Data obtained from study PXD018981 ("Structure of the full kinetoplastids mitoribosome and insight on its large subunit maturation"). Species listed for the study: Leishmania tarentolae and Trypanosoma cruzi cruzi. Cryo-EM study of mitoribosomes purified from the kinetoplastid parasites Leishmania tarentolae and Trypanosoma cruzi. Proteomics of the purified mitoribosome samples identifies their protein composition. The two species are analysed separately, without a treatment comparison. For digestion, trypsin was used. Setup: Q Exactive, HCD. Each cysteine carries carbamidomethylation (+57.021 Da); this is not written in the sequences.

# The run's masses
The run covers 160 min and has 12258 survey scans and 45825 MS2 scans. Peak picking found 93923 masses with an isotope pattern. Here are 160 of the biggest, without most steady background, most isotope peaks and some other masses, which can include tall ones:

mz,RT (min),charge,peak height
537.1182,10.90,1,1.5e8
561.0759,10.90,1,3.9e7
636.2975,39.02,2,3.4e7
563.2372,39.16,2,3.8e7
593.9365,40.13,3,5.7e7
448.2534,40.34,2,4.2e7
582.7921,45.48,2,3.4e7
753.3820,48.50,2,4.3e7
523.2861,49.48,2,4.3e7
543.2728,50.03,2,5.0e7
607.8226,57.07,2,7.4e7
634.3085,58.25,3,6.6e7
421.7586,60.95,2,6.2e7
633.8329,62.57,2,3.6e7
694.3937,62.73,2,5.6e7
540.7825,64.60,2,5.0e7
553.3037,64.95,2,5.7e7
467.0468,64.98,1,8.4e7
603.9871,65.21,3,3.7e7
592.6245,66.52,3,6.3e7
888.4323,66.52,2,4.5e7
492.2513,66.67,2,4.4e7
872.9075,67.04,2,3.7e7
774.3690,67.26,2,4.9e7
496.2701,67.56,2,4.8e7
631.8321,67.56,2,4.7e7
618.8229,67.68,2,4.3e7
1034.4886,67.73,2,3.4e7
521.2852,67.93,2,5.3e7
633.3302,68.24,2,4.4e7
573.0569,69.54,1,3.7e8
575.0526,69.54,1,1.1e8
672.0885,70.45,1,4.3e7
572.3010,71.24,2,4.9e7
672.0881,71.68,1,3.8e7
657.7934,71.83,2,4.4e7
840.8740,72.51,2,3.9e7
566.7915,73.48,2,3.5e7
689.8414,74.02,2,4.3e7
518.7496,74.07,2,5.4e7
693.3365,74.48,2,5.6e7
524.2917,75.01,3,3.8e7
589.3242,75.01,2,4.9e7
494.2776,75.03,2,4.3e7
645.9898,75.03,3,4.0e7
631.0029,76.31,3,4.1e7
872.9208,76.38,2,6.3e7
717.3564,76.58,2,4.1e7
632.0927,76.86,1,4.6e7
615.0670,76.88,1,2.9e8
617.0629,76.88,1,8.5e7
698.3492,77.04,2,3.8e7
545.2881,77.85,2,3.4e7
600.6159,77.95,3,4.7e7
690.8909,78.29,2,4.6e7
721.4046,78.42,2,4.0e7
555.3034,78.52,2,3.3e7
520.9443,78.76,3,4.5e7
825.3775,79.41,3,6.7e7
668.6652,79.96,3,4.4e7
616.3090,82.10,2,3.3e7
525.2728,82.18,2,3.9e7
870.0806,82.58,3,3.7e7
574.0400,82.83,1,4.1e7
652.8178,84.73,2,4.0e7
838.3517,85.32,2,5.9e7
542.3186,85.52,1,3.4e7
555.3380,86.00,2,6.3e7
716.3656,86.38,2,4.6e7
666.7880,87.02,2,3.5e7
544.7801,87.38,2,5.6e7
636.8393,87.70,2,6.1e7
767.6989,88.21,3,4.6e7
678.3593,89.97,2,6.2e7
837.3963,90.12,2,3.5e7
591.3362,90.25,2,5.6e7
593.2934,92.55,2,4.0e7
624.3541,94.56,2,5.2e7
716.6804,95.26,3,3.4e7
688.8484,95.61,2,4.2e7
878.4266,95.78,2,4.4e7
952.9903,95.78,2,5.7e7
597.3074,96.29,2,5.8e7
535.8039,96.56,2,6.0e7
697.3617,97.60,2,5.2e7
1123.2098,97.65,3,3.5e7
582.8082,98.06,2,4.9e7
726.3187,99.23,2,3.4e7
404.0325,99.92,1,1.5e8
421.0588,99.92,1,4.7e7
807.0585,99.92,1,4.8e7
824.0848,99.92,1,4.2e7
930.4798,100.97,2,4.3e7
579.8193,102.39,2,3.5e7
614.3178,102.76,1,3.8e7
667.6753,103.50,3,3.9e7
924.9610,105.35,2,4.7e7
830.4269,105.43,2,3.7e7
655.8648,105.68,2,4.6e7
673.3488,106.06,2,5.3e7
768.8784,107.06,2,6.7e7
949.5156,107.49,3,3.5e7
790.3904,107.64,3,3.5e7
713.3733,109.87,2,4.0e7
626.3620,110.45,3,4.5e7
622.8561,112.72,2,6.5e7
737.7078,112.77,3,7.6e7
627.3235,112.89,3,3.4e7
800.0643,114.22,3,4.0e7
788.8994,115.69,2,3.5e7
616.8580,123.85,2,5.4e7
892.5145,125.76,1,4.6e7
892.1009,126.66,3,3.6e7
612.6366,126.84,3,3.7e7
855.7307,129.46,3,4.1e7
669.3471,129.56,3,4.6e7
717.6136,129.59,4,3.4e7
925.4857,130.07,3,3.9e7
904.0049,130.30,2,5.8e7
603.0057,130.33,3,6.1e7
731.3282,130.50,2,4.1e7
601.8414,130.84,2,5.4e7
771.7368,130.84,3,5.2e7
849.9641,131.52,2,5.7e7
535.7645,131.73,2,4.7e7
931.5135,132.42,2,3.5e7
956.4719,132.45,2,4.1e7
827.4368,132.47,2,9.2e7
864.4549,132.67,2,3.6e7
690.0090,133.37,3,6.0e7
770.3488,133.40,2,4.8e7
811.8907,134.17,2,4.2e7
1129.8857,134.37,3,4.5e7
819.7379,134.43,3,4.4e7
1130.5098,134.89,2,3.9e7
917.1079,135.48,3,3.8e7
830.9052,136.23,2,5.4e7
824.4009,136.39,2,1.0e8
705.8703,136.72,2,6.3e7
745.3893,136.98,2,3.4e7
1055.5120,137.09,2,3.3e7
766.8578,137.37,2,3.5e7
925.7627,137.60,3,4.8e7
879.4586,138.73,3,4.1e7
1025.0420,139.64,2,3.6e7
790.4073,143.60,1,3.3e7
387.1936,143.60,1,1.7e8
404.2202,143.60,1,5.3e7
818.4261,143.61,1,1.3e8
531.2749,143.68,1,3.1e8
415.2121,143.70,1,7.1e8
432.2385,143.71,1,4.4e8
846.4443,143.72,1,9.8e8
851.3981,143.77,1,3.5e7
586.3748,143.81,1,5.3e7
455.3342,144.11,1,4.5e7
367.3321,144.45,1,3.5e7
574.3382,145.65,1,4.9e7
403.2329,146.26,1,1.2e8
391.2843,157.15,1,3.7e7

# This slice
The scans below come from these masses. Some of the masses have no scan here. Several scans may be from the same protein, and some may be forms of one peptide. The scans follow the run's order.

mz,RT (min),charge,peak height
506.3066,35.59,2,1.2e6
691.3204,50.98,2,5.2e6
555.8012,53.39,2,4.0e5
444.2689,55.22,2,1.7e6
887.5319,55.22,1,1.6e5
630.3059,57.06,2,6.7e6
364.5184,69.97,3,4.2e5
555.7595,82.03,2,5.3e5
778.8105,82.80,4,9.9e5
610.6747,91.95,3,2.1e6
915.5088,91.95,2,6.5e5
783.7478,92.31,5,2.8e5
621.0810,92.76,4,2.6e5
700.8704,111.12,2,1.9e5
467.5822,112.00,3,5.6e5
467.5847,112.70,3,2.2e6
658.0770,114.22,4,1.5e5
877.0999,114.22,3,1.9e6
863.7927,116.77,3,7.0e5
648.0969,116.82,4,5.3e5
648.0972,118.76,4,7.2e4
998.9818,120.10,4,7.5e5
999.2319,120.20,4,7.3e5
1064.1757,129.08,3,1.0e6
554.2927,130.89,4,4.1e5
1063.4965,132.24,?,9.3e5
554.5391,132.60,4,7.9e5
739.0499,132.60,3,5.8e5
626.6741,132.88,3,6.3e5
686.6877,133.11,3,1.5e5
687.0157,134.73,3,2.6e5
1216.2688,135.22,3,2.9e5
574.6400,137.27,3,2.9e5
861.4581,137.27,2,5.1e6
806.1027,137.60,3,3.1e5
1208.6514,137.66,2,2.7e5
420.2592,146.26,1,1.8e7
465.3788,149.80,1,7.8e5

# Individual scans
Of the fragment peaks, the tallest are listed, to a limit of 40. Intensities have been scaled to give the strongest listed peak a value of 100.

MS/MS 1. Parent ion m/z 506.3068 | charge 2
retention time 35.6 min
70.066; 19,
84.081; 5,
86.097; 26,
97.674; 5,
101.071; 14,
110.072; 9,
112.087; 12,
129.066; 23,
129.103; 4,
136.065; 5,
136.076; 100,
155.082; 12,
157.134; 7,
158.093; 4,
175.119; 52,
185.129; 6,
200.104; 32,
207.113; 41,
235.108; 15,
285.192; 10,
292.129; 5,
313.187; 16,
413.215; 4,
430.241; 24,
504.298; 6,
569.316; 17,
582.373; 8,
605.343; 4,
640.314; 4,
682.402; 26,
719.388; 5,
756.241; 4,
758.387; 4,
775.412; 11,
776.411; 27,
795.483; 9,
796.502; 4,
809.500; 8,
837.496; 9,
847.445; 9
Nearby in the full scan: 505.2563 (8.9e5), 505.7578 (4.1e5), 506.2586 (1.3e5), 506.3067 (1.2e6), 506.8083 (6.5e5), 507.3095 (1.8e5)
Fragment matches: y1 = 175.12; y4 = 430.24; b2 = 129.07; b3 = 200.10; b4 = 313.19; b6 = 582.37; b9 = 837.50; y1-NH3 = 158.09; y4-NH3 = 413.22; y5-NH3 = 569.32; y6-NH3 = 682.40; y7-NH3 = 795.48; a2 = 101.07; a4 = 285.19; a9 = 809.50; AL-CO internal = 157.13; AL internal = 185.13; imm. P = 70.07; imm. L/I = 86.10; imm. R-NH3 = 112.09
Call: GAALIRPSAR (almost certain, 99%)
Source protein: SAM-dependent MTase RsmB/NOP-type domain-containing protein (LtaPh_1712800, A0A640KE08)

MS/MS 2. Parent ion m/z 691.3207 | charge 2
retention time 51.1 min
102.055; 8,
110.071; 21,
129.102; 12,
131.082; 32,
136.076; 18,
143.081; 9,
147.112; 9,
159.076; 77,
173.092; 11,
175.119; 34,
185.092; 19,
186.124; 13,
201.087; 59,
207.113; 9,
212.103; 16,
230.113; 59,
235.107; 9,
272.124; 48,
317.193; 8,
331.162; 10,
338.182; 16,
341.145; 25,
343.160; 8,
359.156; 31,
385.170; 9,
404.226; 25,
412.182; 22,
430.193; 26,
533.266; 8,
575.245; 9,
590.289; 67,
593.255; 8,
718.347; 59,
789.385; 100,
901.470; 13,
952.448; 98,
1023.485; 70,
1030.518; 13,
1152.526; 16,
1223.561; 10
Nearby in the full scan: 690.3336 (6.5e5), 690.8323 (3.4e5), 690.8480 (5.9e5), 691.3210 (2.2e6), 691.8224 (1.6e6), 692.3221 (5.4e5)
Fragment matches: y1 = 175.12; y3 = 317.19; y4 = 404.23; y5 = 533.27; y6 = 590.29; y7 = 718.35; y8 = 789.39; y9 = 952.45; y10 = 1023.49; y11 = 1152.53; y12 = 1223.56; b2 = 159.08; b3 = 230.11; b4 = 359.16; b5 = 430.19; b6 = 593.26; b3-H2O = 212.10; b4-H2O = 341.15; b5-H2O = 412.18; b6-H2O = 575.25; a2 = 131.08; a4 = 331.16; AA internal = 143.08; AE-CO internal = 173.09; AE internal = 201.09; AY-CO internal = 207.11; AY internal = 235.11; AAE internal = 272.12; AAEA internal = 343.16; imm. E = 102.06; imm. Y = 136.08
Call: SAAEAYAQGESAAR (almost certain, 99%)
Source protein: SAM-dependent MTase RsmB/NOP-type domain-containing protein (LtaPh_1712800, A0A640KE08)

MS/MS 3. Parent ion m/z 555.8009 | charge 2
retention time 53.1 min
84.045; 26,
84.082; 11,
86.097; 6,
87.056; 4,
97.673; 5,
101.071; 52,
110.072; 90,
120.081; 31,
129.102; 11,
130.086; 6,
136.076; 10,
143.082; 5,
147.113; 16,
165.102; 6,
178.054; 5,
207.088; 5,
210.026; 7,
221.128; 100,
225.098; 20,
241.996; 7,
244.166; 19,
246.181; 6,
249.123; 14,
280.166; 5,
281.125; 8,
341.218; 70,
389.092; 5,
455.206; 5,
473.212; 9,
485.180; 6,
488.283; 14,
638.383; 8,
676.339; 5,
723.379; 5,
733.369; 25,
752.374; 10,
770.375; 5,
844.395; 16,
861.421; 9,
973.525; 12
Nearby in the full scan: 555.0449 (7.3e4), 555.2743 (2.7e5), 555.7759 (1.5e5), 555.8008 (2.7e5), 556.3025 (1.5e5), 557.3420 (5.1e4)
Fragment matches: y1 = 147.11; y2 = 244.17; y3 = 341.22; y6 = 638.38; y9 = 973.53; b2 = 225.10; b4 = 473.21; b7 = 770.38; y1-H2O = 129.10; y1-NH3 = 130.09; b2-H2O = 207.09; b4-H2O = 455.21; b7-H2O = 752.37; TF-CO internal = 221.13; TF internal = 249.12; imm. K-NH3 = 84.08; imm. H = 110.07; imm. F = 120.08
Call: HSTFPVTPPK (almost certain, 99%)
Source protein: SAM-dependent MTase RsmB/NOP-type domain-containing protein (LtaPh_1712800, A0A640KE08)

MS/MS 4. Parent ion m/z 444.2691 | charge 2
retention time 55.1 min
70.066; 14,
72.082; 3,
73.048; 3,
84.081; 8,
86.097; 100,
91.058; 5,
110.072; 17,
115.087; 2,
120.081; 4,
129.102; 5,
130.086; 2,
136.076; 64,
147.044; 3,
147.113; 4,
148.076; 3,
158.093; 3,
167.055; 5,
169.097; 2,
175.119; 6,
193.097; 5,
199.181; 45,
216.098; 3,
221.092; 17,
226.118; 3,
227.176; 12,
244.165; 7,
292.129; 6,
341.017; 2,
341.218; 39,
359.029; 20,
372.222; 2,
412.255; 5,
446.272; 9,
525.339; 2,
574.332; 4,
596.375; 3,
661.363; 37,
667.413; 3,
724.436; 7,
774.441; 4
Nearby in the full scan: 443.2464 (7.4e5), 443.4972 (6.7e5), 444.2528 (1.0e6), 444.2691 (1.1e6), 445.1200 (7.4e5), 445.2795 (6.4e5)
Fragment matches: y1 = 175.12; y4 = 446.27; y5 = 574.33; y6 = 661.36; y7 = 774.44; b2 = 227.18; y1-NH3 = 158.09; a2 = 199.18; SQ internal = 216.10; imm. L/I = 86.10
Call: LLSQSALR (almost certain, 99%)
Source protein: SAM-dependent MTase RsmB/NOP-type domain-containing protein (LtaPh_1712800, A0A640KE08)
Probable co-eluting peptide: YGAALAPPK/2 at m/z 444.25, with y1 = 147.11; b2 = 221.09; y2 = 244.17; b3 = 292.13; y3 = 341.22; y4 = 412.26; y5 = 525.34; y6 = 596.38; y7 = 667.41; y8 = 724.44

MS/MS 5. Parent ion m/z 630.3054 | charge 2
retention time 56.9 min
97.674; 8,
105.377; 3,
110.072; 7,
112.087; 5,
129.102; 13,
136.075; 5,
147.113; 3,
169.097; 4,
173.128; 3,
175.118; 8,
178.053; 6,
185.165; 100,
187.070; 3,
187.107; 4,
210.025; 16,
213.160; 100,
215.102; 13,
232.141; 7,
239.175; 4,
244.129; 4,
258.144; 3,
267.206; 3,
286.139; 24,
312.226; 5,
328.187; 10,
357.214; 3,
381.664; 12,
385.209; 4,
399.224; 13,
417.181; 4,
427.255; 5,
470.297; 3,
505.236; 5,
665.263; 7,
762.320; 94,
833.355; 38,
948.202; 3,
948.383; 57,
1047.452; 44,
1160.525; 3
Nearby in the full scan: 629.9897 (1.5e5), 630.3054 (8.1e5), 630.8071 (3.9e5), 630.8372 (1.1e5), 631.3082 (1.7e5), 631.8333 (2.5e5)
Fragment matches: y1 = 175.12; y2 = 232.14; y5 = 505.24; y6 = 665.26; y7 = 762.32; y7++ = 381.66; y8 = 833.36; y8++ = 417.18; y9 = 948.38; y10 = 1047.45; y11 = 1160.53; b2 = 213.16; b3 = 312.23; b4 = 427.26; a2 = 185.17; AP internal = 169.10; DA internal = 187.07; VD-CO internal = 187.11; VD internal = 215.10; VDA internal = 286.14; LVD internal = 328.19; LVDA internal = 399.22; imm. R-NH3 = 112.09
Call: VLVDAPCSGEGR (almost certain, 99%)
Source protein: SAM-dependent MTase RsmB/NOP-type domain-containing protein (LtaPh_1712800, A0A640KE08)

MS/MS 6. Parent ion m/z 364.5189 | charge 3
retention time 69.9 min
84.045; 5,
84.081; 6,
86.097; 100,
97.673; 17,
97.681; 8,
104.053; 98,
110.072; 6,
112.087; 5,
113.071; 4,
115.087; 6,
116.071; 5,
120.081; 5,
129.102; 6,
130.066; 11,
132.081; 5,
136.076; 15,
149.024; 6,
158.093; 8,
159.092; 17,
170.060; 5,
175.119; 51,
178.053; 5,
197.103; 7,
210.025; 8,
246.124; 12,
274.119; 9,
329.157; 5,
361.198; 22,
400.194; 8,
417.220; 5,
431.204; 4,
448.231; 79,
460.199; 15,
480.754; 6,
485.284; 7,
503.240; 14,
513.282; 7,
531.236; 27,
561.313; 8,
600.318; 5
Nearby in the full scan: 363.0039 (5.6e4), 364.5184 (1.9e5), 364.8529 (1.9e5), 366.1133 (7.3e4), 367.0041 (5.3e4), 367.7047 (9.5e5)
Fragment matches: y1 = 175.12; y2 = 361.20; y3 = 448.23; y4 = 561.31; y8++ = 480.75; b4 = 460.20; b5 = 531.24; y1-NH3 = 158.09; y3-NH3 = 431.20; a5 = 503.24; SW-CO internal = 246.12; SW internal = 274.12; GRD internal = 329.16; GRDA internal = 400.19; imm. L/I = 86.10; imm. M = 104.05; imm. R-NH3 = 112.09; imm. W = 159.09
Call: MGRDALSWR (almost certain, 99%)
Source protein: SAM-dependent MTase RsmB/NOP-type domain-containing protein (LtaPh_1712800, A0A640KE08)

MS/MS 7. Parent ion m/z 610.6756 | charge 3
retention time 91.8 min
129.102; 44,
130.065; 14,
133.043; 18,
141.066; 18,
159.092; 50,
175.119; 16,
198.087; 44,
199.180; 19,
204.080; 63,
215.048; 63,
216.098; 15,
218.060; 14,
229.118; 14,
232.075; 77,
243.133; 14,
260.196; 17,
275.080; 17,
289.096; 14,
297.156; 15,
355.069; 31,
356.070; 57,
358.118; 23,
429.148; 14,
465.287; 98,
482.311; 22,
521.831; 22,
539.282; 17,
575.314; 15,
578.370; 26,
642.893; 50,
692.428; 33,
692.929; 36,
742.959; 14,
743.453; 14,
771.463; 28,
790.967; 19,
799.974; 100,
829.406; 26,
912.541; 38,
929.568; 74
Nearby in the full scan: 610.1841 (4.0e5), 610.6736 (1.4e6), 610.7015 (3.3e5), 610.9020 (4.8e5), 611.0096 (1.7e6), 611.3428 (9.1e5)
Fragment matches: y1 = 175.12; y4 = 482.31; y8 = 929.57; y8++ = 465.29; y9++ = 521.83; y10++ = 578.37; y11++ = 642.89; y12++ = 692.43; y13++ = 742.96; y14++ = 771.46; y15++ = 799.97; b2 = 232.08; b3 = 289.10; y8-NH3 = 912.54; y15-H2O++ = 790.97; a2 = 204.08; GGT-H2O internal = 198.09; GGT internal = 216.10; CG internal = 218.06; VE internal = 229.12; EL internal = 243.13; CGG internal = 275.08; imm. C(cam) = 133.04; y12++ 13C = 692.93
Call: ACGGTVELIPPPRPLPR (almost certain, 99%)
Source protein: SAM-dependent MTase RsmB/NOP-type domain-containing protein (LtaPh_1712800, A0A640KE08)

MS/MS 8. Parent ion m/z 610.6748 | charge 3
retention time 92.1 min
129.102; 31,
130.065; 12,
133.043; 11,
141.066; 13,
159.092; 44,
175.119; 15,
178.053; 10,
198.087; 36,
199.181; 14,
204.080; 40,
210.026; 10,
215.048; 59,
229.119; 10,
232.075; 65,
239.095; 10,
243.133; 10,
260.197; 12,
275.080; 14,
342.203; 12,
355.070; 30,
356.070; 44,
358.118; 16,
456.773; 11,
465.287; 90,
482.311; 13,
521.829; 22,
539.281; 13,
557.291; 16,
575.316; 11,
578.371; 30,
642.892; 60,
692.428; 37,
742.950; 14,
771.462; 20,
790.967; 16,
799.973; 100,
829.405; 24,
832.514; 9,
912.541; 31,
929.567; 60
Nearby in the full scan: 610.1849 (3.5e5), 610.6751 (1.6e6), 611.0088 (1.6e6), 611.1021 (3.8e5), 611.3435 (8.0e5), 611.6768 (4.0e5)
Same precursor as scan 7 and at about the same time. Shared peaks include that scan's y8++, y9++, y10++, y11++, y12++, y13++, y14++ and y15++.
Fragment matches: y1 = 175.12; y4 = 482.31; y7 = 832.51; y8 = 929.57; y8++ = 465.29; y9++ = 521.83; y10++ = 578.37; y11++ = 642.89; y12++ = 692.43; y13++ = 742.95; y14++ = 771.46; y15++ = 799.97; b2 = 232.08; y8-NH3 = 912.54; y8-NH3++ = 456.77; y15-H2O++ = 790.97; a2 = 204.08; VE internal = 229.12; EL internal = 243.13; CGG internal = 275.08; VEL internal = 342.20; imm. C(cam) = 133.04
Call: ACGGTVELIPPPRPLPR (almost certain, 99%)
Source protein: SAM-dependent MTase RsmB/NOP-type domain-containing protein (LtaPh_1712800, A0A640KE08)

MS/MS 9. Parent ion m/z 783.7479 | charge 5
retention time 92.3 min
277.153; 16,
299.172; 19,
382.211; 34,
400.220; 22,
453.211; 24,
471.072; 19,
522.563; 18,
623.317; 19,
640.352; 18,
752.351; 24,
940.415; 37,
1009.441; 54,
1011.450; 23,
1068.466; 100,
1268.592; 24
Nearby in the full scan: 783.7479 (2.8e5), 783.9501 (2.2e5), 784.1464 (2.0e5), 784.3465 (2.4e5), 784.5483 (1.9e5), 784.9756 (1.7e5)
Fragment matches: y3 = 453.21; y5 = 623.32; y6 = 752.35; y8 = 1009.44; y19++ = 1068.47; b7 = 640.35; LY internal = 277.15
Call: GRGQALGLGESHEGGGSDGGCDDSTLAHGAVPCEGLYDR (about even, 60%)
Source protein: SAM-dependent MTase RsmB/NOP-type domain-containing protein (LtaPh_1712800, A0A640KE08), if the peptide is right

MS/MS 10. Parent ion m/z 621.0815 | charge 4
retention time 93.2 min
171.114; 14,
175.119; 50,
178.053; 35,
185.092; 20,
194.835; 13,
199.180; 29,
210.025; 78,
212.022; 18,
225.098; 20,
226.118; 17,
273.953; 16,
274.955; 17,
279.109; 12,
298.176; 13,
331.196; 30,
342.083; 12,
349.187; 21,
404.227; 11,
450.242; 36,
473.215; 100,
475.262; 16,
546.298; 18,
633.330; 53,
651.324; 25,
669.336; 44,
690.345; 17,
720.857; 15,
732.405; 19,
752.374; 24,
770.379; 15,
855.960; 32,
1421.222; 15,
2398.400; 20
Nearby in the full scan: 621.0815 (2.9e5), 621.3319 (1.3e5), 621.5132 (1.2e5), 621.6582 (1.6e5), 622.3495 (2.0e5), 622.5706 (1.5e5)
Fragment matches: y1 = 175.12; y4 = 450.24; y15++ = 855.96; b2 = 225.10; b4 = 473.22; b6 = 669.34; b7 = 770.38; y5-NH3 = 546.30; b6-H2O = 651.32; b7-H2O = 752.37; LG internal = 171.11; QP internal = 226.12; PVT internal = 298.18
Call: HSTFPVTPPKRQPNCLGLGFAR isolated at M+1 (highly likely, 90%)
Source protein: SAM-dependent MTase RsmB/NOP-type domain-containing protein (LtaPh_1712800, A0A640KE08)

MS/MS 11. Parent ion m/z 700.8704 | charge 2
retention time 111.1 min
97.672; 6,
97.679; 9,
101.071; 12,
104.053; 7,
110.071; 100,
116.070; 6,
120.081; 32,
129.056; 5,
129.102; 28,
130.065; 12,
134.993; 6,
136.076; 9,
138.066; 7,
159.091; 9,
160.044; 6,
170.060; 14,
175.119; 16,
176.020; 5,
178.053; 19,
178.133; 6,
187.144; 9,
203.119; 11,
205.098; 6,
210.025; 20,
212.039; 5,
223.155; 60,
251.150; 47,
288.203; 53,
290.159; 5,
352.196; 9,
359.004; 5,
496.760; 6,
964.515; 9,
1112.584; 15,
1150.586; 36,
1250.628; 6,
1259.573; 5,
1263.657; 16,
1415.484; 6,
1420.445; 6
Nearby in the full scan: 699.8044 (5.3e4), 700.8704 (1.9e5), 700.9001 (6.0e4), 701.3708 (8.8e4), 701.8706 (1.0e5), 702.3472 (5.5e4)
Fragment matches: y1 = 175.12; y8 = 964.52; y10 = 1150.59; y11 = 1263.66; b2 = 251.15; y3-NH3 = 352.20; b3-H2O = 290.16; a2 = 223.16; imm. H = 110.07; imm. F = 120.08
Call: HLGEFFTLSPPR (highly likely, 90%)
Source protein: SAM-dependent MTase RsmB/NOP-type domain-containing protein (LtaPh_1712800, A0A640KE08)

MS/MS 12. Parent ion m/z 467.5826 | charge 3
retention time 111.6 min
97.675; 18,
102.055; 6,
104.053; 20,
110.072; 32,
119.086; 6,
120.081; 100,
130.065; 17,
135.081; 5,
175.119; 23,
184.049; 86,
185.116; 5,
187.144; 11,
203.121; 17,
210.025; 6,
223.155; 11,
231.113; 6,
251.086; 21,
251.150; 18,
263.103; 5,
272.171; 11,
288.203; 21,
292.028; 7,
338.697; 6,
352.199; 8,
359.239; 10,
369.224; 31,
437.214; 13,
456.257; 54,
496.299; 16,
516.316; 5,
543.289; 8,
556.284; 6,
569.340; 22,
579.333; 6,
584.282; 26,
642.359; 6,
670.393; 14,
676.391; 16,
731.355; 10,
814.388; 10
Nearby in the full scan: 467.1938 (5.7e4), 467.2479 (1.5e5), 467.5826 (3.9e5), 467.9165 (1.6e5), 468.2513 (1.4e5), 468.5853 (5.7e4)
Fragment matches: y1 = 175.12; y2 = 272.17; y3 = 369.22; y3++ = 185.12; y4 = 456.26; y5 = 569.34; y6 = 670.39; b2 = 251.15; b4 = 437.21; b5 = 584.28; b6 = 731.36; y3-NH3 = 352.20; b7-H2O = 814.39; b10-H2O++ = 556.28; a2 = 223.16; imm. E = 102.06; imm. H = 110.07; imm. F = 120.08
Call: HLGEFFTLSPPR (almost certain, 99%)
Source protein: SAM-dependent MTase RsmB/NOP-type domain-containing protein (LtaPh_1712800, A0A640KE08)

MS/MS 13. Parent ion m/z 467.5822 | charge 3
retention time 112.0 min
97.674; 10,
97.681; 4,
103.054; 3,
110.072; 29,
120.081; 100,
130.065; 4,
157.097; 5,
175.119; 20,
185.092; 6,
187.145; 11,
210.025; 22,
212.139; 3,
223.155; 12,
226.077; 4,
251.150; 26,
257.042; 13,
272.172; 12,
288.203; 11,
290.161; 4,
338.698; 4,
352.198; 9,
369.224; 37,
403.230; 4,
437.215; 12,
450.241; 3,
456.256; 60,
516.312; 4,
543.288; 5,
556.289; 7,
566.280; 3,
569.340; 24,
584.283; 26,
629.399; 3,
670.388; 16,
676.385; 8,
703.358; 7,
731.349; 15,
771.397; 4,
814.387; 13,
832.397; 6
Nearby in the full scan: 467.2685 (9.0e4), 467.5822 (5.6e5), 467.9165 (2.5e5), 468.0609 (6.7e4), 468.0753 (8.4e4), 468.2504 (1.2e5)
Same precursor as scan 12 and at about the same time. Shared peaks include scan 12's b5, b6, y1, y2, y3, y4, y5 and y6.
Fragment matches: y1 = 175.12; y2 = 272.17; y3 = 369.22; y4 = 456.26; y5 = 569.34; y6 = 670.39; b2 = 251.15; b4 = 437.22; b5 = 584.28; b6 = 731.35; b7 = 832.40; y3-NH3 = 352.20; b3-H2O = 290.16; b7-H2O = 814.39; a2 = 223.16; a5 = 556.29; a6 = 703.36; SP-CO internal = 157.10; SP internal = 185.09; imm. H = 110.07; imm. F = 120.08
Call: HLGEFFTLSPPR (almost certain, 99%)
Source protein: SAM-dependent MTase RsmB/NOP-type domain-containing protein (LtaPh_1712800, A0A640KE08)

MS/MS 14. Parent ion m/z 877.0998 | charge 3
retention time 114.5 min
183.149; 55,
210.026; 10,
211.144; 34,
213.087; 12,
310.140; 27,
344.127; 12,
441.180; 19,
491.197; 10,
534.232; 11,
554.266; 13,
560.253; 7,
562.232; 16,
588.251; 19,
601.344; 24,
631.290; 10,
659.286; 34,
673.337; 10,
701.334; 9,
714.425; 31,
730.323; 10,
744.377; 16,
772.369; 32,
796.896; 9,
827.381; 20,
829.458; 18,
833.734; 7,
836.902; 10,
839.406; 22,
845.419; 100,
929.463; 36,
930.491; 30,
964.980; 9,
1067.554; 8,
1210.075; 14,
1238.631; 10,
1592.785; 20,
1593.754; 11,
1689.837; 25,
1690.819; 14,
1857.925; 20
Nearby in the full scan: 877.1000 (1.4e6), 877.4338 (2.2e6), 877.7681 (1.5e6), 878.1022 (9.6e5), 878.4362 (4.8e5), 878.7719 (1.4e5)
Fragment matches: y6 = 601.34; y7 = 714.43; y8 = 829.46; y9 = 930.49; y10 = 1067.55; y12 = 1238.63; y16 = 1592.79; y16++ = 796.90; y17 = 1689.84; y17++ = 845.42; y19 = 1857.93; y19++ = 929.46; y20++ = 964.98; y24++ = 1210.08; y25+++ = 839.41; b2 = 211.14; b5 = 554.27; b6 = 701.33; b7 = 772.37; y17-NH3++ = 836.90; a2 = 183.15; a6 = 673.34; a7 = 744.38; PD internal = 213.09; PPD internal = 310.14; PDM internal = 344.13; PPDM internal = 441.18; PDMF internal = 491.20; PDMFA internal = 562.23; PPDMF internal = 588.25; PPDMFA internal = 659.29
Call: LPPDMFAPAPPGAEGNHTDIGGALQR (highly likely, 90%)
Source protein: SAM-dependent MTase RsmB/NOP-type domain-containing protein (LtaPh_1712800, A0A640KE08)

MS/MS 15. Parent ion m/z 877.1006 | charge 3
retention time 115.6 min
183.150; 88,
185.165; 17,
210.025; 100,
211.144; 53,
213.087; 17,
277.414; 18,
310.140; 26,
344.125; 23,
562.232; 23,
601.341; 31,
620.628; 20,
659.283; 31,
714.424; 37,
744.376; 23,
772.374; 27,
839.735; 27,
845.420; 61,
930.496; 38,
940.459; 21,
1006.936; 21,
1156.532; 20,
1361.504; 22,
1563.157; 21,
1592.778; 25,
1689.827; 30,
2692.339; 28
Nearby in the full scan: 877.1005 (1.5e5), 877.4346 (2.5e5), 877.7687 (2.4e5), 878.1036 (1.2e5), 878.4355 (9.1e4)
Same precursor as scan 14. The peaks in common include that scan's b2, b7, y6, y7, y9, y16, y17 and y17++.
Fragment matches: y6 = 601.34; y7 = 714.42; y9 = 930.50; y16 = 1592.78; y17 = 1689.83; y17++ = 845.42; b2 = 211.14; b7 = 772.37; b9 = 940.46; a2 = 183.15; a7 = 744.38; PD internal = 213.09; PPD internal = 310.14; PDM internal = 344.13; PDMFA internal = 562.23; PPDMFA internal = 659.28
Call: LPPDMFAPAPPGAEGNHTDIGGALQR (highly likely, 90%)
Source protein: SAM-dependent MTase RsmB/NOP-type domain-containing protein (LtaPh_1712800, A0A640KE08)

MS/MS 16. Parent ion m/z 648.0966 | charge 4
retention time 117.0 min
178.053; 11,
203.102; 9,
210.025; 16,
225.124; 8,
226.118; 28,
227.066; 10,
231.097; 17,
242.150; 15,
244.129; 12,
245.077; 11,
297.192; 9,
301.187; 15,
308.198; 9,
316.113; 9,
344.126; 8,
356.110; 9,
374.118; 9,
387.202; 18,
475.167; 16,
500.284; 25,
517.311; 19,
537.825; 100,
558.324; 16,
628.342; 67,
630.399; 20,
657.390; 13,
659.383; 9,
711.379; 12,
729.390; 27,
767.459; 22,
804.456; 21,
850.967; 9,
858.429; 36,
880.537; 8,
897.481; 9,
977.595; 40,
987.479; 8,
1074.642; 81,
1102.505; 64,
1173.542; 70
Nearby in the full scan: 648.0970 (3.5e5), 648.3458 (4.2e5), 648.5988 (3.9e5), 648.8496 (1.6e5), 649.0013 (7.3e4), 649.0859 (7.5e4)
Fragment matches: y5 = 517.31; y6 = 630.40; y7 = 767.46; y8 = 880.54; y9 = 977.60; y10 = 1074.64; y10++ = 537.83; y13++ = 659.38; b3 = 387.20; b4 = 500.28; b5 = 628.34; b6 = 729.39; b7 = 858.43; b8 = 987.48; b9 = 1102.51; b10 = 1173.54; b6-H2O = 711.38; TE-CO internal = 203.10; VGS-H2O internal = 226.12; ED-H2O internal = 227.07; TE internal = 231.10; LQ internal = 242.15; VGS internal = 244.13; ED internal = 245.08; PPL internal = 308.20; EDA internal = 316.11; EED-H2O internal = 356.11; EED internal = 374.12; TEED internal = 475.17
Call: RTELQTEEDAVGSVPPLHLTAGLR (almost certain, 99%)
Source protein: SAM-dependent MTase RsmB/NOP-type domain-containing protein (LtaPh_1712800, A0A640KE08)

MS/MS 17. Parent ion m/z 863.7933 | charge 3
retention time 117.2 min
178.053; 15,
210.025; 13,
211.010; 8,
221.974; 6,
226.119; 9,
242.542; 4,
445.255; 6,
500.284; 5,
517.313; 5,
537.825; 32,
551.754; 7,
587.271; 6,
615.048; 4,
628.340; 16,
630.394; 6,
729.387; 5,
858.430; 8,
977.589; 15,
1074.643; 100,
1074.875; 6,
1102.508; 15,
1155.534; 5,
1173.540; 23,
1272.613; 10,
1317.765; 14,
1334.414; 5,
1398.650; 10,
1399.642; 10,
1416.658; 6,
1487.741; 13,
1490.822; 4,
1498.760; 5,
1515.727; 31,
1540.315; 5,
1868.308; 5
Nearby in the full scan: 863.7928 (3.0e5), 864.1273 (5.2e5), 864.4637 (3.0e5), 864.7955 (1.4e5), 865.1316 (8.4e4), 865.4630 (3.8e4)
The same neutral mass as scan 16, in a different charge state and at about the same time. The peaks in common include scan 16's b7, b9, b10, y5, y6, y9, y10 and y10++.
Fragment matches: y5 = 517.31; y6 = 630.39; y9 = 977.59; y10 = 1074.64; y10++ = 537.83; y13 = 1317.77; b4 = 500.28; b5 = 628.34; b6 = 729.39; b7 = 858.43; b9 = 1102.51; b9++ = 551.75; b10 = 1173.54; b10++ = 587.27; b11 = 1272.61; b13 = 1416.66; b14 = 1515.73; b10-H2O = 1155.53; b13-H2O = 1398.65; b13-NH3 = 1399.64; a14 = 1487.74; PPLH internal = 445.26
Call: RTELQTEEDAVGSVPPLHLTAGLR (almost certain, 99%)
Source protein: SAM-dependent MTase RsmB/NOP-type domain-containing protein (LtaPh_1712800, A0A640KE08)

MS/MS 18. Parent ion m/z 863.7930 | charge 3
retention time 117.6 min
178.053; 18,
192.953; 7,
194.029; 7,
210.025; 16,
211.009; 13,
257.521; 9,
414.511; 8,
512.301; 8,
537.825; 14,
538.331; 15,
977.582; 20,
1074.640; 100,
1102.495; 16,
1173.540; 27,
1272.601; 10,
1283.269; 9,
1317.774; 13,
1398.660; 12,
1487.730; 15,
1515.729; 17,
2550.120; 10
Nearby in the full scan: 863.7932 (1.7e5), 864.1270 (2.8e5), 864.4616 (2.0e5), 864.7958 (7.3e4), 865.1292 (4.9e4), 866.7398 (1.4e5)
The same neutral mass as scan 16, in a different charge state. Shared peaks include that scan's b9, b10, y9, y10 and y10++.
Fragment matches: y9 = 977.58; y10 = 1074.64; y10++ = 537.83; y13 = 1317.77; b9 = 1102.50; b10 = 1173.54; b11 = 1272.60; b14 = 1515.73; b13-H2O = 1398.66; a14 = 1487.73; y10++ 13C = 538.33
Call: RTELQTEEDAVGSVPPLHLTAGLR (about even, 60%)
Source protein: SAM-dependent MTase RsmB/NOP-type domain-containing protein (LtaPh_1712800, A0A640KE08), if the peptide is right

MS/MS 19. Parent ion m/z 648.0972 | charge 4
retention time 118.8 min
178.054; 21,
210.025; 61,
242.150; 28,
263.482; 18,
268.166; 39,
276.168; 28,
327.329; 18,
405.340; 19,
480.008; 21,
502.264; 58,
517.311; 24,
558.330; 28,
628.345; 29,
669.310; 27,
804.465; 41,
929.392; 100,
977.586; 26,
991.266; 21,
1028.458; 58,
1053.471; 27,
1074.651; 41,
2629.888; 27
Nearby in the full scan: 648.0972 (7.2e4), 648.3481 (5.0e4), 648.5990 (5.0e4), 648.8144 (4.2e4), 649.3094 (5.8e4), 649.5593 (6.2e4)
The same neutral mass as scan 17, in a different charge state, but 2 min later. Shared peaks include scan 17's b5, y5, y9 and y10.
Fragment matches: y5 = 517.31; y9 = 977.59; y10 = 1074.65; b5 = 628.35
Call: RTELQTEEDAVGSVPPLHLTAGLR (about even, 60%)
Source protein: SAM-dependent MTase RsmB/NOP-type domain-containing protein (LtaPh_1712800, A0A640KE08), if the peptide is right

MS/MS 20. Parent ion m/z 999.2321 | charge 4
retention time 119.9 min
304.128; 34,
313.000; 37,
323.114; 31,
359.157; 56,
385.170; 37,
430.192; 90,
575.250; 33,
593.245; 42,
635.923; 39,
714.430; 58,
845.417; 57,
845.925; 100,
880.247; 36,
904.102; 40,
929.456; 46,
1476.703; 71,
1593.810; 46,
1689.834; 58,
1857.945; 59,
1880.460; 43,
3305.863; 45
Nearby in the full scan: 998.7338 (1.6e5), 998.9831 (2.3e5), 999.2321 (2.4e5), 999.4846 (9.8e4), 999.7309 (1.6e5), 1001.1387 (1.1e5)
Fragment matches: y7 = 714.43; y17 = 1689.83; y17++ = 845.42; y19 = 1857.95; y19++ = 929.46; b4 = 359.16; b5 = 430.19; b6 = 593.25; b15 = 1476.70; b6-H2O = 575.25; y17++ 13C = 845.93
Call: SAAEAYAQGESAARLPPDMFAPAPPGAEGNHTDIGGALQR isolated at M+2 (about even, 60%)
Source protein: SAM-dependent MTase RsmB/NOP-type domain-containing protein (LtaPh_1712800, A0A640KE08), if the peptide is right

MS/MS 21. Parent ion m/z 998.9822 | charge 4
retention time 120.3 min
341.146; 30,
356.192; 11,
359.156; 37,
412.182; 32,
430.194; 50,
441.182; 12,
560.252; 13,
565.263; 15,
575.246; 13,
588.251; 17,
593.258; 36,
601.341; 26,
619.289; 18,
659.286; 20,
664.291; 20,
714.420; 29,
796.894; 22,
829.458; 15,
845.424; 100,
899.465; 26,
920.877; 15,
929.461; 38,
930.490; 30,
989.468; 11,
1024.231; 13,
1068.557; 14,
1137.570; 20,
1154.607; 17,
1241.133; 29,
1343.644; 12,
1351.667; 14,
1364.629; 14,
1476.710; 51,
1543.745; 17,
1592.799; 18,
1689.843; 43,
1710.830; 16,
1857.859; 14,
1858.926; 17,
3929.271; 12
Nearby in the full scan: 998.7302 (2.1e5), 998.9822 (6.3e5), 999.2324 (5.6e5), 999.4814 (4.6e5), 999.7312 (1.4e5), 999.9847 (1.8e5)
Fragment matches: y6 = 601.34; y7 = 714.42; y8 = 829.46; y9 = 930.49; y16 = 1592.80; y16++ = 796.89; y17 = 1689.84; y17++ = 845.42; y19++ = 929.46; b4 = 359.16; b5 = 430.19; b6 = 593.26; b7 = 664.29; b15 = 1476.71; b4-H2O = 341.15; b5-H2O = 412.18; b6-H2O = 575.25; a6 = 565.26; PPDM internal = 441.18; PPDMF internal = 588.25; PPDMFA internal = 659.29
Call: SAAEAYAQGESAARLPPDMFAPAPPGAEGNHTDIGGALQR isolated at M+1 (highly likely, 90%)
Source protein: SAM-dependent MTase RsmB/NOP-type domain-containing protein (LtaPh_1712800, A0A640KE08)

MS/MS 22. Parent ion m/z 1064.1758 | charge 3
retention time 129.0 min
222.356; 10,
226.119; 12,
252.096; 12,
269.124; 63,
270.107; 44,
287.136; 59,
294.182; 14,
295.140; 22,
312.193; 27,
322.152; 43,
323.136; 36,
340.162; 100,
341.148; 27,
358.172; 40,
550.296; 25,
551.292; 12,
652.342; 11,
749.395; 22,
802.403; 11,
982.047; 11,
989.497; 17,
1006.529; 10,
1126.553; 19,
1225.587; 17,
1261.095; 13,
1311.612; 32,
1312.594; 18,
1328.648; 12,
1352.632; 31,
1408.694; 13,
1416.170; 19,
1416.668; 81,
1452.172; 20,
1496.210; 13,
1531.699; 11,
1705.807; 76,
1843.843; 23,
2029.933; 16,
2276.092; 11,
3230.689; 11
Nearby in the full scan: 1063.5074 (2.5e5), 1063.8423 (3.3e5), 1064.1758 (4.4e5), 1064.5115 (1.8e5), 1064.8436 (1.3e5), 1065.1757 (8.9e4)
Fragment matches: y4 = 550.30; y6 = 749.40; y9 = 1006.53; y12 = 1352.63; y15 = 1705.81; y26++ = 1416.17; b3 = 287.14; b4 = 358.17; y9-NH3 = 989.50; b3-H2O = 269.12; b3-NH3 = 270.11; b4-H2O = 340.16; b4-NH3 = 341.15; b6-NH3 = 551.29; b7-NH3 = 652.34; b14-H2O = 1328.65; b26-NH3++ = 1311.61; PQ internal = 226.12; PIT-H2O internal = 294.18; PIT internal = 312.19; y26++ 13C = 1416.67
Call: QASAPITASSFVADHPQQGECASVQAFLDR isolated at M+2 (less likely, 35%); QASAPITASSFVADHPQQ(deam)GECASVQAFLDR isolated at M+1 (less likely, 15%); QASAPITASSFVADHPQ(deam)QGECASVQAFLDR isolated at M+1 (less likely, 10%)
The extra dalton could be deamidation or an isotope peak.
Source protein: SAM-dependent MTase RsmB/NOP-type domain-containing protein (LtaPh_1712800, A0A640KE08), if the peptide is right

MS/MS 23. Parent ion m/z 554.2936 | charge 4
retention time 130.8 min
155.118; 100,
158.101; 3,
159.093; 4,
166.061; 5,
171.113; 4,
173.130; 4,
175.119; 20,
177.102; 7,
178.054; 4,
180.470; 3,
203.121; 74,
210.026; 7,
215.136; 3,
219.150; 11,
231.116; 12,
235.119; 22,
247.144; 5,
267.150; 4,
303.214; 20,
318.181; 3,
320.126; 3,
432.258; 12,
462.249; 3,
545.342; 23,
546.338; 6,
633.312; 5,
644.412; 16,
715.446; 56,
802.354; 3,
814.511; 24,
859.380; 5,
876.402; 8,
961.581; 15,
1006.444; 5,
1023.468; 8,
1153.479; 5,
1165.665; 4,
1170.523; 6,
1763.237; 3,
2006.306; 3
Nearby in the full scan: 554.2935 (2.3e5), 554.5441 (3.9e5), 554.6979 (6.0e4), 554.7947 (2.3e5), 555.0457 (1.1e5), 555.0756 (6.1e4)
Fragment matches: y1 = 175.12; y2 = 303.21; y3 = 432.26; y4 = 545.34; y5 = 644.41; y6 = 715.45; y7 = 814.51; y8 = 961.58; y10 = 1165.67; b2 = 231.12; a2 = 203.12; VA internal = 171.11; FV-CO internal = 219.15; PH internal = 235.12; FV internal = 247.14; FVA internal = 318.18; DGF internal = 320.13; PHLN internal = 462.25; PHLNGN internal = 633.31
Call: VMPHLNGNADGFFVAVLEKR (almost certain, 99%)
Source protein: SAM-dependent MTase RsmB/NOP-type domain-containing protein (LtaPh_1712800, A0A640KE08)

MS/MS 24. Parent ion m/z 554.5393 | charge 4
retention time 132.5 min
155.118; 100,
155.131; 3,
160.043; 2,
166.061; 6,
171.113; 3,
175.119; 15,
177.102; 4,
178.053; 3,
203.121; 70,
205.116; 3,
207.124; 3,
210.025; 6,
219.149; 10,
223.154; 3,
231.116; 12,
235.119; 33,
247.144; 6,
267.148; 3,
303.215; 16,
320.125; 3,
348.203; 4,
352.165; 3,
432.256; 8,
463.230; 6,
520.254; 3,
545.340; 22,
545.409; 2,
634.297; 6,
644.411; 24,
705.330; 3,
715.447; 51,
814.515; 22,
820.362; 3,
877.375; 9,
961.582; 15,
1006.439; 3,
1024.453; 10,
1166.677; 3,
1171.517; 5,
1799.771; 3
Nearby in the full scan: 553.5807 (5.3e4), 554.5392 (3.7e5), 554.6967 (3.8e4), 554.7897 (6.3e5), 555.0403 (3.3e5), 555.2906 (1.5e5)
Compared with scan 23, this peptide measures about 0.98 Da heavier. Shared peaks include scan 23's y1, y2, y3, y4, y5, y6, y7 and y8.
Fragment matches: y1 = 175.12; y2 = 303.22; y3 = 432.26; y4 = 545.34; y5 = 644.41; y6 = 715.45; y7 = 814.52; y8 = 961.58; b2 = 231.12; a2 = 203.12; VA internal = 171.11; PH-CO internal = 207.12; FV-CO internal = 219.15; PH internal = 235.12; FV internal = 247.14; DGF internal = 320.13; PHL internal = 348.20; GFF internal = 352.17; PHLN(deam) internal = 463.23; PHLN(deam)G internal = 520.25; PHLN(deam)GN internal = 634.30
Call: VMPHLN(deam)GNADGFFVAVLEKR (more likely than not, 75%); VMPHLNGN(deam)ADGFFVAVLEKR (less likely, 15%)
Source protein: SAM-dependent MTase RsmB/NOP-type domain-containing protein (LtaPh_1712800, A0A640KE08)

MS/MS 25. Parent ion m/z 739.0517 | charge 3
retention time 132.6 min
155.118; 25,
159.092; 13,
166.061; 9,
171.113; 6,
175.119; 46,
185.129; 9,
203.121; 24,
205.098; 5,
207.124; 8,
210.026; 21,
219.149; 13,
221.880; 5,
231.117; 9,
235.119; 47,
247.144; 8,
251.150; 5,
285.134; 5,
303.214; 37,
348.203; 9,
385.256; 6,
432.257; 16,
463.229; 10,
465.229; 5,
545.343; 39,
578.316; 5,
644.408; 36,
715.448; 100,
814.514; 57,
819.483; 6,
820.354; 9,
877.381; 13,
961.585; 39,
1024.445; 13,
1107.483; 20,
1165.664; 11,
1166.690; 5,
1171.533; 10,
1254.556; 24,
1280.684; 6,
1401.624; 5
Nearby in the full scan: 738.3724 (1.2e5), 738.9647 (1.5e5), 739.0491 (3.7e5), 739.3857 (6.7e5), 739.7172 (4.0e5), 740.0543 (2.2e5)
Relative to scan 23, this peptide measures about 0.99 Da heavier. Recurring here: that scan's y2, y3, y4, y5, y6, y7, y8 and y10.
Fragment matches: y1 = 175.12; y2 = 303.21; y3 = 432.26; y4 = 545.34; y5 = 644.41; y6 = 715.45; y7 = 814.51; y8 = 961.59; y10 = 1165.66; b2 = 231.12; b4 = 465.23; b5 = 578.32; b11 = 1107.48; b12 = 1254.56; b13 = 1401.62; a2 = 203.12; VA internal = 171.11; GF internal = 205.10; PH-CO internal = 207.12; FV-CO internal = 219.15; PH internal = 235.12; FV internal = 247.14; HL internal = 251.15; PHL internal = 348.20; PHLN(deam) internal = 463.23
Call: VMPHLN(deam)GNADGFFVAVLEKR (more likely than not, 75%); VMPHLNGN(deam)ADGFFVAVLEKR (less likely, 15%)
The peaks do not settle the modification site.
Source protein: SAM-dependent MTase RsmB/NOP-type domain-containing protein (LtaPh_1712800, A0A640KE08)

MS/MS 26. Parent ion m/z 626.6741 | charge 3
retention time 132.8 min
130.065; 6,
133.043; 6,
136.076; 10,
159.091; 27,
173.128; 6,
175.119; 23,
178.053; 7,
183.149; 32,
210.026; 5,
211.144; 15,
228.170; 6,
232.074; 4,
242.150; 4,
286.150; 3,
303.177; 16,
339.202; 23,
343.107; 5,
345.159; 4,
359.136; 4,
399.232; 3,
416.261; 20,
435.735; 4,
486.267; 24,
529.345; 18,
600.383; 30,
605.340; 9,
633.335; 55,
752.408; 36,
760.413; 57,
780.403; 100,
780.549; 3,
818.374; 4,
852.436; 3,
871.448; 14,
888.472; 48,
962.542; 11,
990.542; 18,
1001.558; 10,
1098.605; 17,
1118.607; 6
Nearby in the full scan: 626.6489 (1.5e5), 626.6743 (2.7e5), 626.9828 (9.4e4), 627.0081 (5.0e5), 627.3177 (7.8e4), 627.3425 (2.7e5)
Fragment matches: y1 = 175.12; y2 = 303.18; y3 = 416.26; y4 = 529.35; y5 = 600.38; y6 = 760.41; y7 = 888.47; y8 = 1001.56; y9 = 1098.61; b4 = 486.27; b5 = 633.34; b6 = 780.40; b8 = 990.54; b9 = 1118.61; y2-NH3 = 286.15; y3-NH3 = 399.23; y7-NH3 = 871.45; a5 = 605.34; a6 = 752.41; a8 = 962.54; PL-CO internal = 183.15; PL internal = 211.14; CA internal = 232.07; LQ internal = 242.15; PLQ internal = 339.20; CAL internal = 345.16; imm. C(cam) = 133.04
Call: RSIEFFPLQCALLQR (almost certain, 99%)
Source protein: SAM-dependent MTase RsmB/NOP-type domain-containing protein (LtaPh_1712800, A0A640KE08)

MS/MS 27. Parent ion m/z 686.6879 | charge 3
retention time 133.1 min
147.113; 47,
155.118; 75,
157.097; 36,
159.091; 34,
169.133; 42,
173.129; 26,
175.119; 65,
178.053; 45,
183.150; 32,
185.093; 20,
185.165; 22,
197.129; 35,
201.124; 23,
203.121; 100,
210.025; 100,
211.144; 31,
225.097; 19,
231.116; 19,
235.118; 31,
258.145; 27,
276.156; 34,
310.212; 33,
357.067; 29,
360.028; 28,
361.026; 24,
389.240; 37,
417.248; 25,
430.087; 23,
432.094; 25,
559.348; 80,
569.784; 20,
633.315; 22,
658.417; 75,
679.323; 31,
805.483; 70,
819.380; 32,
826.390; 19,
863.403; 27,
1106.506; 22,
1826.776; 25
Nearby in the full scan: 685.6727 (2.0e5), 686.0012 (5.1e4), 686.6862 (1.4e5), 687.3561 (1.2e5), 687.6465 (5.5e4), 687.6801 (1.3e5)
Against scan 23, the neutral mass is about 156.10 Da lighter. The peaks in common include scan 23's b2. Moved by the same mass: that scan's y2 to 147.11 (y1 here), y3 to 276.16 (y2 here), y4 to 389.24 (y3 here), y6 to 559.35 (y5 here), y7 to 658.42 (y6 here).
Fragment matches: y1 = 147.11; y2 = 276.16; y3 = 389.24; y5 = 559.35; y6 = 658.42; y7 = 805.48; b2 = 231.12; b11 = 1106.51; y2-H2O = 258.15; a2 = 203.12; FVAV internal = 417.25; PHLNGN internal = 633.32
Call: VMPHLNGNADGFFVAVLEK (almost certain, 99%)
Source protein: SAM-dependent MTase RsmB/NOP-type domain-containing protein (LtaPh_1712800, A0A640KE08)

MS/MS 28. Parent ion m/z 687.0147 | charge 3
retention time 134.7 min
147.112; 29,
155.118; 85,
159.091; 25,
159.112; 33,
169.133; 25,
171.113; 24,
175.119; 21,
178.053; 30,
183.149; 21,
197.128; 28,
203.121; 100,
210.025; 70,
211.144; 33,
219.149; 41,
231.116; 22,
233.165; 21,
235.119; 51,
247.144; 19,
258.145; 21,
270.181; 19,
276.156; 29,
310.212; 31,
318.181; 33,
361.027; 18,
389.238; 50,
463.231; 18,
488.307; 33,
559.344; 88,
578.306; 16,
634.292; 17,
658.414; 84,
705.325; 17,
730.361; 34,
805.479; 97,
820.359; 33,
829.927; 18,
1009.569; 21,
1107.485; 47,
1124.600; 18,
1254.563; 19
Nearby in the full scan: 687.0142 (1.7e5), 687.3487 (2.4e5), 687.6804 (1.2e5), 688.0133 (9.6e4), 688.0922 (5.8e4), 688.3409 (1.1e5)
Compared with scan 27, the neutral mass is about 0.98 Da heavier. Shared peaks include that scan's b2, y1, y2, y3, y5, y6 and y7. Shifted by that mass: that scan's b11 to 1107.49.
Fragment matches: y1 = 147.11; y2 = 276.16; y3 = 389.24; y4 = 488.31; y5 = 559.34; y6 = 658.41; y7 = 805.48; y9 = 1009.57; y10 = 1124.60; b2 = 231.12; b5 = 578.31; b11 = 1107.49; b12 = 1254.56; y2-H2O = 258.15; a2 = 203.12; VA internal = 171.11; FV-CO internal = 219.15; PH internal = 235.12; FV internal = 247.14; VAV internal = 270.18; FVA internal = 318.18; PHLN(deam) internal = 463.23; PHLN(deam)GN internal = 634.29
Call: VMPHLN(deam)GNADGFFVAVLEK (more likely than not, 75%); VMPHLNGN(deam)ADGFFVAVLEK (less likely, 15%)
The peaks do not settle the modification site.
Source protein: SAM-dependent MTase RsmB/NOP-type domain-containing protein (LtaPh_1712800, A0A640KE08)

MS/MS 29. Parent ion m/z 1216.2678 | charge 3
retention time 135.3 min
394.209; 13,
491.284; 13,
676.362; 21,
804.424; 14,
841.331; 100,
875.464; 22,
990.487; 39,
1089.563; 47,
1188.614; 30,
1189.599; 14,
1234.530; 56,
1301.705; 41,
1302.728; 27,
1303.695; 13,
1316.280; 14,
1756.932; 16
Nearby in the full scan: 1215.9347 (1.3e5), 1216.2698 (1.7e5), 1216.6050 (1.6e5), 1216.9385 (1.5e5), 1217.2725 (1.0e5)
Fragment matches: y6 = 676.36; y7 = 804.42; y8 = 875.46; y9 = 990.49; y10 = 1089.56; y11 = 1188.61; y12 = 1301.71; y17 = 1756.93; b8 = 841.33; b12 = 1234.53; PPAQ internal = 394.21
Call: HSEEASEAPPAQPSTGAELLDAGVLVVDAQGTLTER isolated at M+1 (highly likely, 90%)
Source protein: SAM-dependent MTase RsmB/NOP-type domain-containing protein (LtaPh_1712800, A0A640KE08)

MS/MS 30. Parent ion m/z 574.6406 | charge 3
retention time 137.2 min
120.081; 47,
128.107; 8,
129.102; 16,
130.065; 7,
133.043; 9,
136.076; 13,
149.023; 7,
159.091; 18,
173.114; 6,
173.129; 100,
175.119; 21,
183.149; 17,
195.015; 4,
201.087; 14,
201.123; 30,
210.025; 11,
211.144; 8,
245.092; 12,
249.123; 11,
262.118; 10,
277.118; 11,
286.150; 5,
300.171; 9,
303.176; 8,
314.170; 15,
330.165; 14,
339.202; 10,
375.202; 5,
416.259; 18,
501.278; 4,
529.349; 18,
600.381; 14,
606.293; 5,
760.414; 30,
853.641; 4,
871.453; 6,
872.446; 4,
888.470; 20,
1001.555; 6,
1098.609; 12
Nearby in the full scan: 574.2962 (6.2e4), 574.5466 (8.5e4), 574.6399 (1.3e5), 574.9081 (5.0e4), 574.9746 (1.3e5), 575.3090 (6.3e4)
Compared with scan 26, the neutral mass is about 156.10 Da lighter. Shared peaks include that scan's y2, y3, y4, y5, y6, y7, y8 and y9. Shifted by that mass: that scan's b4 to 330.17 (b3 here).
Fragment matches: y1 = 175.12; y2 = 303.18; y3 = 416.26; y4 = 529.35; y5 = 600.38; y6 = 760.41; y7 = 888.47; y8 = 1001.56; y8++ = 501.28; y9 = 1098.61; b2 = 201.12; b3 = 330.17; y2-NH3 = 286.15; y7-NH3 = 871.45; b5-H2O = 606.29; a2 = 173.13; PL-CO internal = 183.15; PL internal = 211.14; EF-CO internal = 249.12; EF internal = 277.12; PLQ internal = 339.20; imm. F = 120.08; imm. C(cam) = 133.04
Call: SIEFFPLQCALLQR (almost certain, 99%)
Source protein: SAM-dependent MTase RsmB/NOP-type domain-containing protein (LtaPh_1712800, A0A640KE08)

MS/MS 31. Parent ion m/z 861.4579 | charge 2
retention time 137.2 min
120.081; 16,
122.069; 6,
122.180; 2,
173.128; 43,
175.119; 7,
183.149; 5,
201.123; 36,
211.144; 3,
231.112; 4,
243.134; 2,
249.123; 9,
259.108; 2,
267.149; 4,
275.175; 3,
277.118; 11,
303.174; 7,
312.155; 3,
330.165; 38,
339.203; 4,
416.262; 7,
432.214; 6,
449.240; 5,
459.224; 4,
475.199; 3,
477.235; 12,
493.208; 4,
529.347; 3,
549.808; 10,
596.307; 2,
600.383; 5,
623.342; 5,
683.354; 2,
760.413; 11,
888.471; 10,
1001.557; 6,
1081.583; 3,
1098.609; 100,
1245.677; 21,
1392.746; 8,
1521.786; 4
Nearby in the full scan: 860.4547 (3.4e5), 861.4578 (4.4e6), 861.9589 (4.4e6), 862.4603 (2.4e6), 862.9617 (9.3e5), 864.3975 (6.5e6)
The same neutral mass as scan 30, in a different charge state and at about the same time. The peaks in common include that scan's y2, y3, y4, y5, y6, y7, y8 and y9.
Fragment matches: y1 = 175.12; y2 = 303.17; y3 = 416.26; y4 = 529.35; y5 = 600.38; y6 = 760.41; y7 = 888.47; y8 = 1001.56; y9 = 1098.61; y9++ = 549.81; y10 = 1245.68; y10++ = 623.34; y11 = 1392.75; y12 = 1521.79; b2 = 201.12; b3 = 330.17; b4 = 477.24; y9-NH3 = 1081.58; b3-H2O = 312.16; b4-H2O = 459.22; a2 = 173.13; a4 = 449.24; PL-CO internal = 183.15; PL internal = 211.14; IE internal = 243.13; EF-CO internal = 249.12; EF-H2O internal = 259.11; EF internal = 277.12; PLQ internal = 339.20; PLQCAL internal = 683.35; imm. F = 120.08
Call: SIEFFPLQCALLQR (almost certain, 99%)
Source protein: SAM-dependent MTase RsmB/NOP-type domain-containing protein (LtaPh_1712800, A0A640KE08)

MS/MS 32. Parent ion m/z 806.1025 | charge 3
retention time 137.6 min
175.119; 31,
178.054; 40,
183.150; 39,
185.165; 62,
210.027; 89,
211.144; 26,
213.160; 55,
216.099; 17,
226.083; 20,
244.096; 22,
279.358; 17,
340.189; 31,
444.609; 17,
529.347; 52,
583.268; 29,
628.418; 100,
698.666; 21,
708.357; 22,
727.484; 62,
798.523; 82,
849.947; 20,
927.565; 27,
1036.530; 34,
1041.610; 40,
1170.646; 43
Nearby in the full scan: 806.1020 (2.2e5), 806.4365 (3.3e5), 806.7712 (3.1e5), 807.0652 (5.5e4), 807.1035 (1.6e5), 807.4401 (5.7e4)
Fragment matches: y1 = 175.12; y5 = 529.35; y6 = 628.42; y7 = 727.48; y8 = 798.52; y9 = 927.57; y10 = 1041.61; y11 = 1170.65; b2 = 213.16; a2 = 185.17; PL-CO internal = 183.15; PL internal = 211.14; EN-CO internal = 216.10; EN-H2O internal = 226.08; EN internal = 244.10; PLE internal = 340.19
Call: IVYATCTLNPLENEAVVAAVLR (highly likely, 90%)
Source protein: SAM-dependent MTase RsmB/NOP-type domain-containing protein (LtaPh_1712800, A0A640KE08)

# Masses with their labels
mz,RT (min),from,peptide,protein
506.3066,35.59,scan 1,GAALIRPSAR,SAM-dependent MTase RsmB/NOP-type domain-containing protein (A0A640KE08)
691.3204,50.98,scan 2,SAAEAYAQGESAAR,SAM-dependent MTase RsmB/NOP-type domain-containing protein (A0A640KE08)
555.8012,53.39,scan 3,HSTFPVTPPK,SAM-dependent MTase RsmB/NOP-type domain-containing protein (A0A640KE08)
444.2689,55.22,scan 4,LLSQSALR,SAM-dependent MTase RsmB/NOP-type domain-containing protein (A0A640KE08)
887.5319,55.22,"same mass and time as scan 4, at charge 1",LLSQSALR,SAM-dependent MTase RsmB/NOP-type domain-containing protein (A0A640KE08)
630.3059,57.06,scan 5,VLVDAPCSGEGR,SAM-dependent MTase RsmB/NOP-type domain-containing protein (A0A640KE08)
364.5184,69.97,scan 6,MGRDALSWR,SAM-dependent MTase RsmB/NOP-type domain-containing protein (A0A640KE08)
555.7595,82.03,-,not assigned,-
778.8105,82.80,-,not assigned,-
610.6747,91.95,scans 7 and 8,ACGGTVELIPPPRPLPR,SAM-dependent MTase RsmB/NOP-type domain-containing protein (A0A640KE08)
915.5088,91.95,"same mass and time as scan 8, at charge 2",ACGGTVELIPPPRPLPR,SAM-dependent MTase RsmB/NOP-type domain-containing protein (A0A640KE08)
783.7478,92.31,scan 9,GRGQALGLGESHEGGGSDGGCDDSTLAHGAVPCEGLYDR (uncertain),"SAM-dependent MTase RsmB/NOP-type domain-containing protein (A0A640KE08), if the peptide is right"
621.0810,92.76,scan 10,HSTFPVTPPKRQPNCLGLGFAR isolated at M+1,SAM-dependent MTase RsmB/NOP-type domain-containing protein (A0A640KE08)
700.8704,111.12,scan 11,HLGEFFTLSPPR,SAM-dependent MTase RsmB/NOP-type domain-containing protein (A0A640KE08)
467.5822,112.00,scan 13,HLGEFFTLSPPR,SAM-dependent MTase RsmB/NOP-type domain-containing protein (A0A640KE08)
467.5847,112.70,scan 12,HLGEFFTLSPPR,SAM-dependent MTase RsmB/NOP-type domain-containing protein (A0A640KE08)
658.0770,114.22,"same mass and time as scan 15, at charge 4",LPPDMFAPAPPGAEGNHTDIGGALQR,SAM-dependent MTase RsmB/NOP-type domain-containing protein (A0A640KE08)
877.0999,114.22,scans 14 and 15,LPPDMFAPAPPGAEGNHTDIGGALQR,SAM-dependent MTase RsmB/NOP-type domain-containing protein (A0A640KE08)
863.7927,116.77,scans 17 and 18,RTELQTEEDAVGSVPPLHLTAGLR,SAM-dependent MTase RsmB/NOP-type domain-containing protein (A0A640KE08)
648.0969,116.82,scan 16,RTELQTEEDAVGSVPPLHLTAGLR,SAM-dependent MTase RsmB/NOP-type domain-containing protein (A0A640KE08)
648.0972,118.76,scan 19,RTELQTEEDAVGSVPPLHLTAGLR (uncertain),"SAM-dependent MTase RsmB/NOP-type domain-containing protein (A0A640KE08), if the peptide is right"
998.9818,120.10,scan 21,SAAEAYAQGESAARLPPDMFAPAPPGAEGNHTDIGGALQR isolated at M+1,SAM-dependent MTase RsmB/NOP-type domain-containing protein (A0A640KE08)
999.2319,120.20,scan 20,SAAEAYAQGESAARLPPDMFAPAPPGAEGNHTDIGGALQR isolated at M+2 (uncertain),"SAM-dependent MTase RsmB/NOP-type domain-containing protein (A0A640KE08), if the peptide is right"
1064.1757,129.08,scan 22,QASAPITASSFVADHPQQGECASVQAFLDR isolated at M+2 (only a guess),"SAM-dependent MTase RsmB/NOP-type domain-containing protein (A0A640KE08), if the peptide is right"
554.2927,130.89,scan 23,VMPHLNGNADGFFVAVLEKR,SAM-dependent MTase RsmB/NOP-type domain-containing protein (A0A640KE08)
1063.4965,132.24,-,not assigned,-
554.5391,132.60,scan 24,VMPHLN(deam)GNADGFFVAVLEKR (uncertain),SAM-dependent MTase RsmB/NOP-type domain-containing protein (A0A640KE08)
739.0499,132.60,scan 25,VMPHLN(deam)GNADGFFVAVLEKR (site uncertain),SAM-dependent MTase RsmB/NOP-type domain-containing protein (A0A640KE08)
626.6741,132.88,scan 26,RSIEFFPLQCALLQR,SAM-dependent MTase RsmB/NOP-type domain-containing protein (A0A640KE08)
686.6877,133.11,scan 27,VMPHLNGNADGFFVAVLEK,SAM-dependent MTase RsmB/NOP-type domain-containing protein (A0A640KE08)
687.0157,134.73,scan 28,VMPHLN(deam)GNADGFFVAVLEK (site uncertain),SAM-dependent MTase RsmB/NOP-type domain-containing protein (A0A640KE08)
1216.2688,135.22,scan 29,HSEEASEAPPAQPSTGAELLDAGVLVVDAQGTLTER isolated at M+1,SAM-dependent MTase RsmB/NOP-type domain-containing protein (A0A640KE08)
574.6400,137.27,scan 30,SIEFFPLQCALLQR,SAM-dependent MTase RsmB/NOP-type domain-containing protein (A0A640KE08)
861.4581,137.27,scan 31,SIEFFPLQCALLQR,SAM-dependent MTase RsmB/NOP-type domain-containing protein (A0A640KE08)
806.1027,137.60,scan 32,IVYATCTLNPLENEAVVAAVLR,SAM-dependent MTase RsmB/NOP-type domain-containing protein (A0A640KE08)
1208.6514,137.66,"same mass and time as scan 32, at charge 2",IVYATCTLNPLENEAVVAAVLR,SAM-dependent MTase RsmB/NOP-type domain-containing protein (A0A640KE08)
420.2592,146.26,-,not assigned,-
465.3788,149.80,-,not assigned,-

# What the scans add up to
- Scans 1, 2, 3, 4, 5, 6, 7, 8, 10, 11, 12, 13, 14, 15, 16, 17, 21, 23, 24, 25, 26, 27, 28, 29, 30, 31 and 32: 18 peptides of SAM-dependent MTase RsmB/NOP-type domain-containing protein (LtaPh_1712800, A0A640KE08). These scans cover residues 528-548, 554-568, 579-641, 655-694, 699-718, 787-798, 843-850 and 855-922 of its 1172 residues. Scans 9, 18, 19, 20 and 22 may belong here too.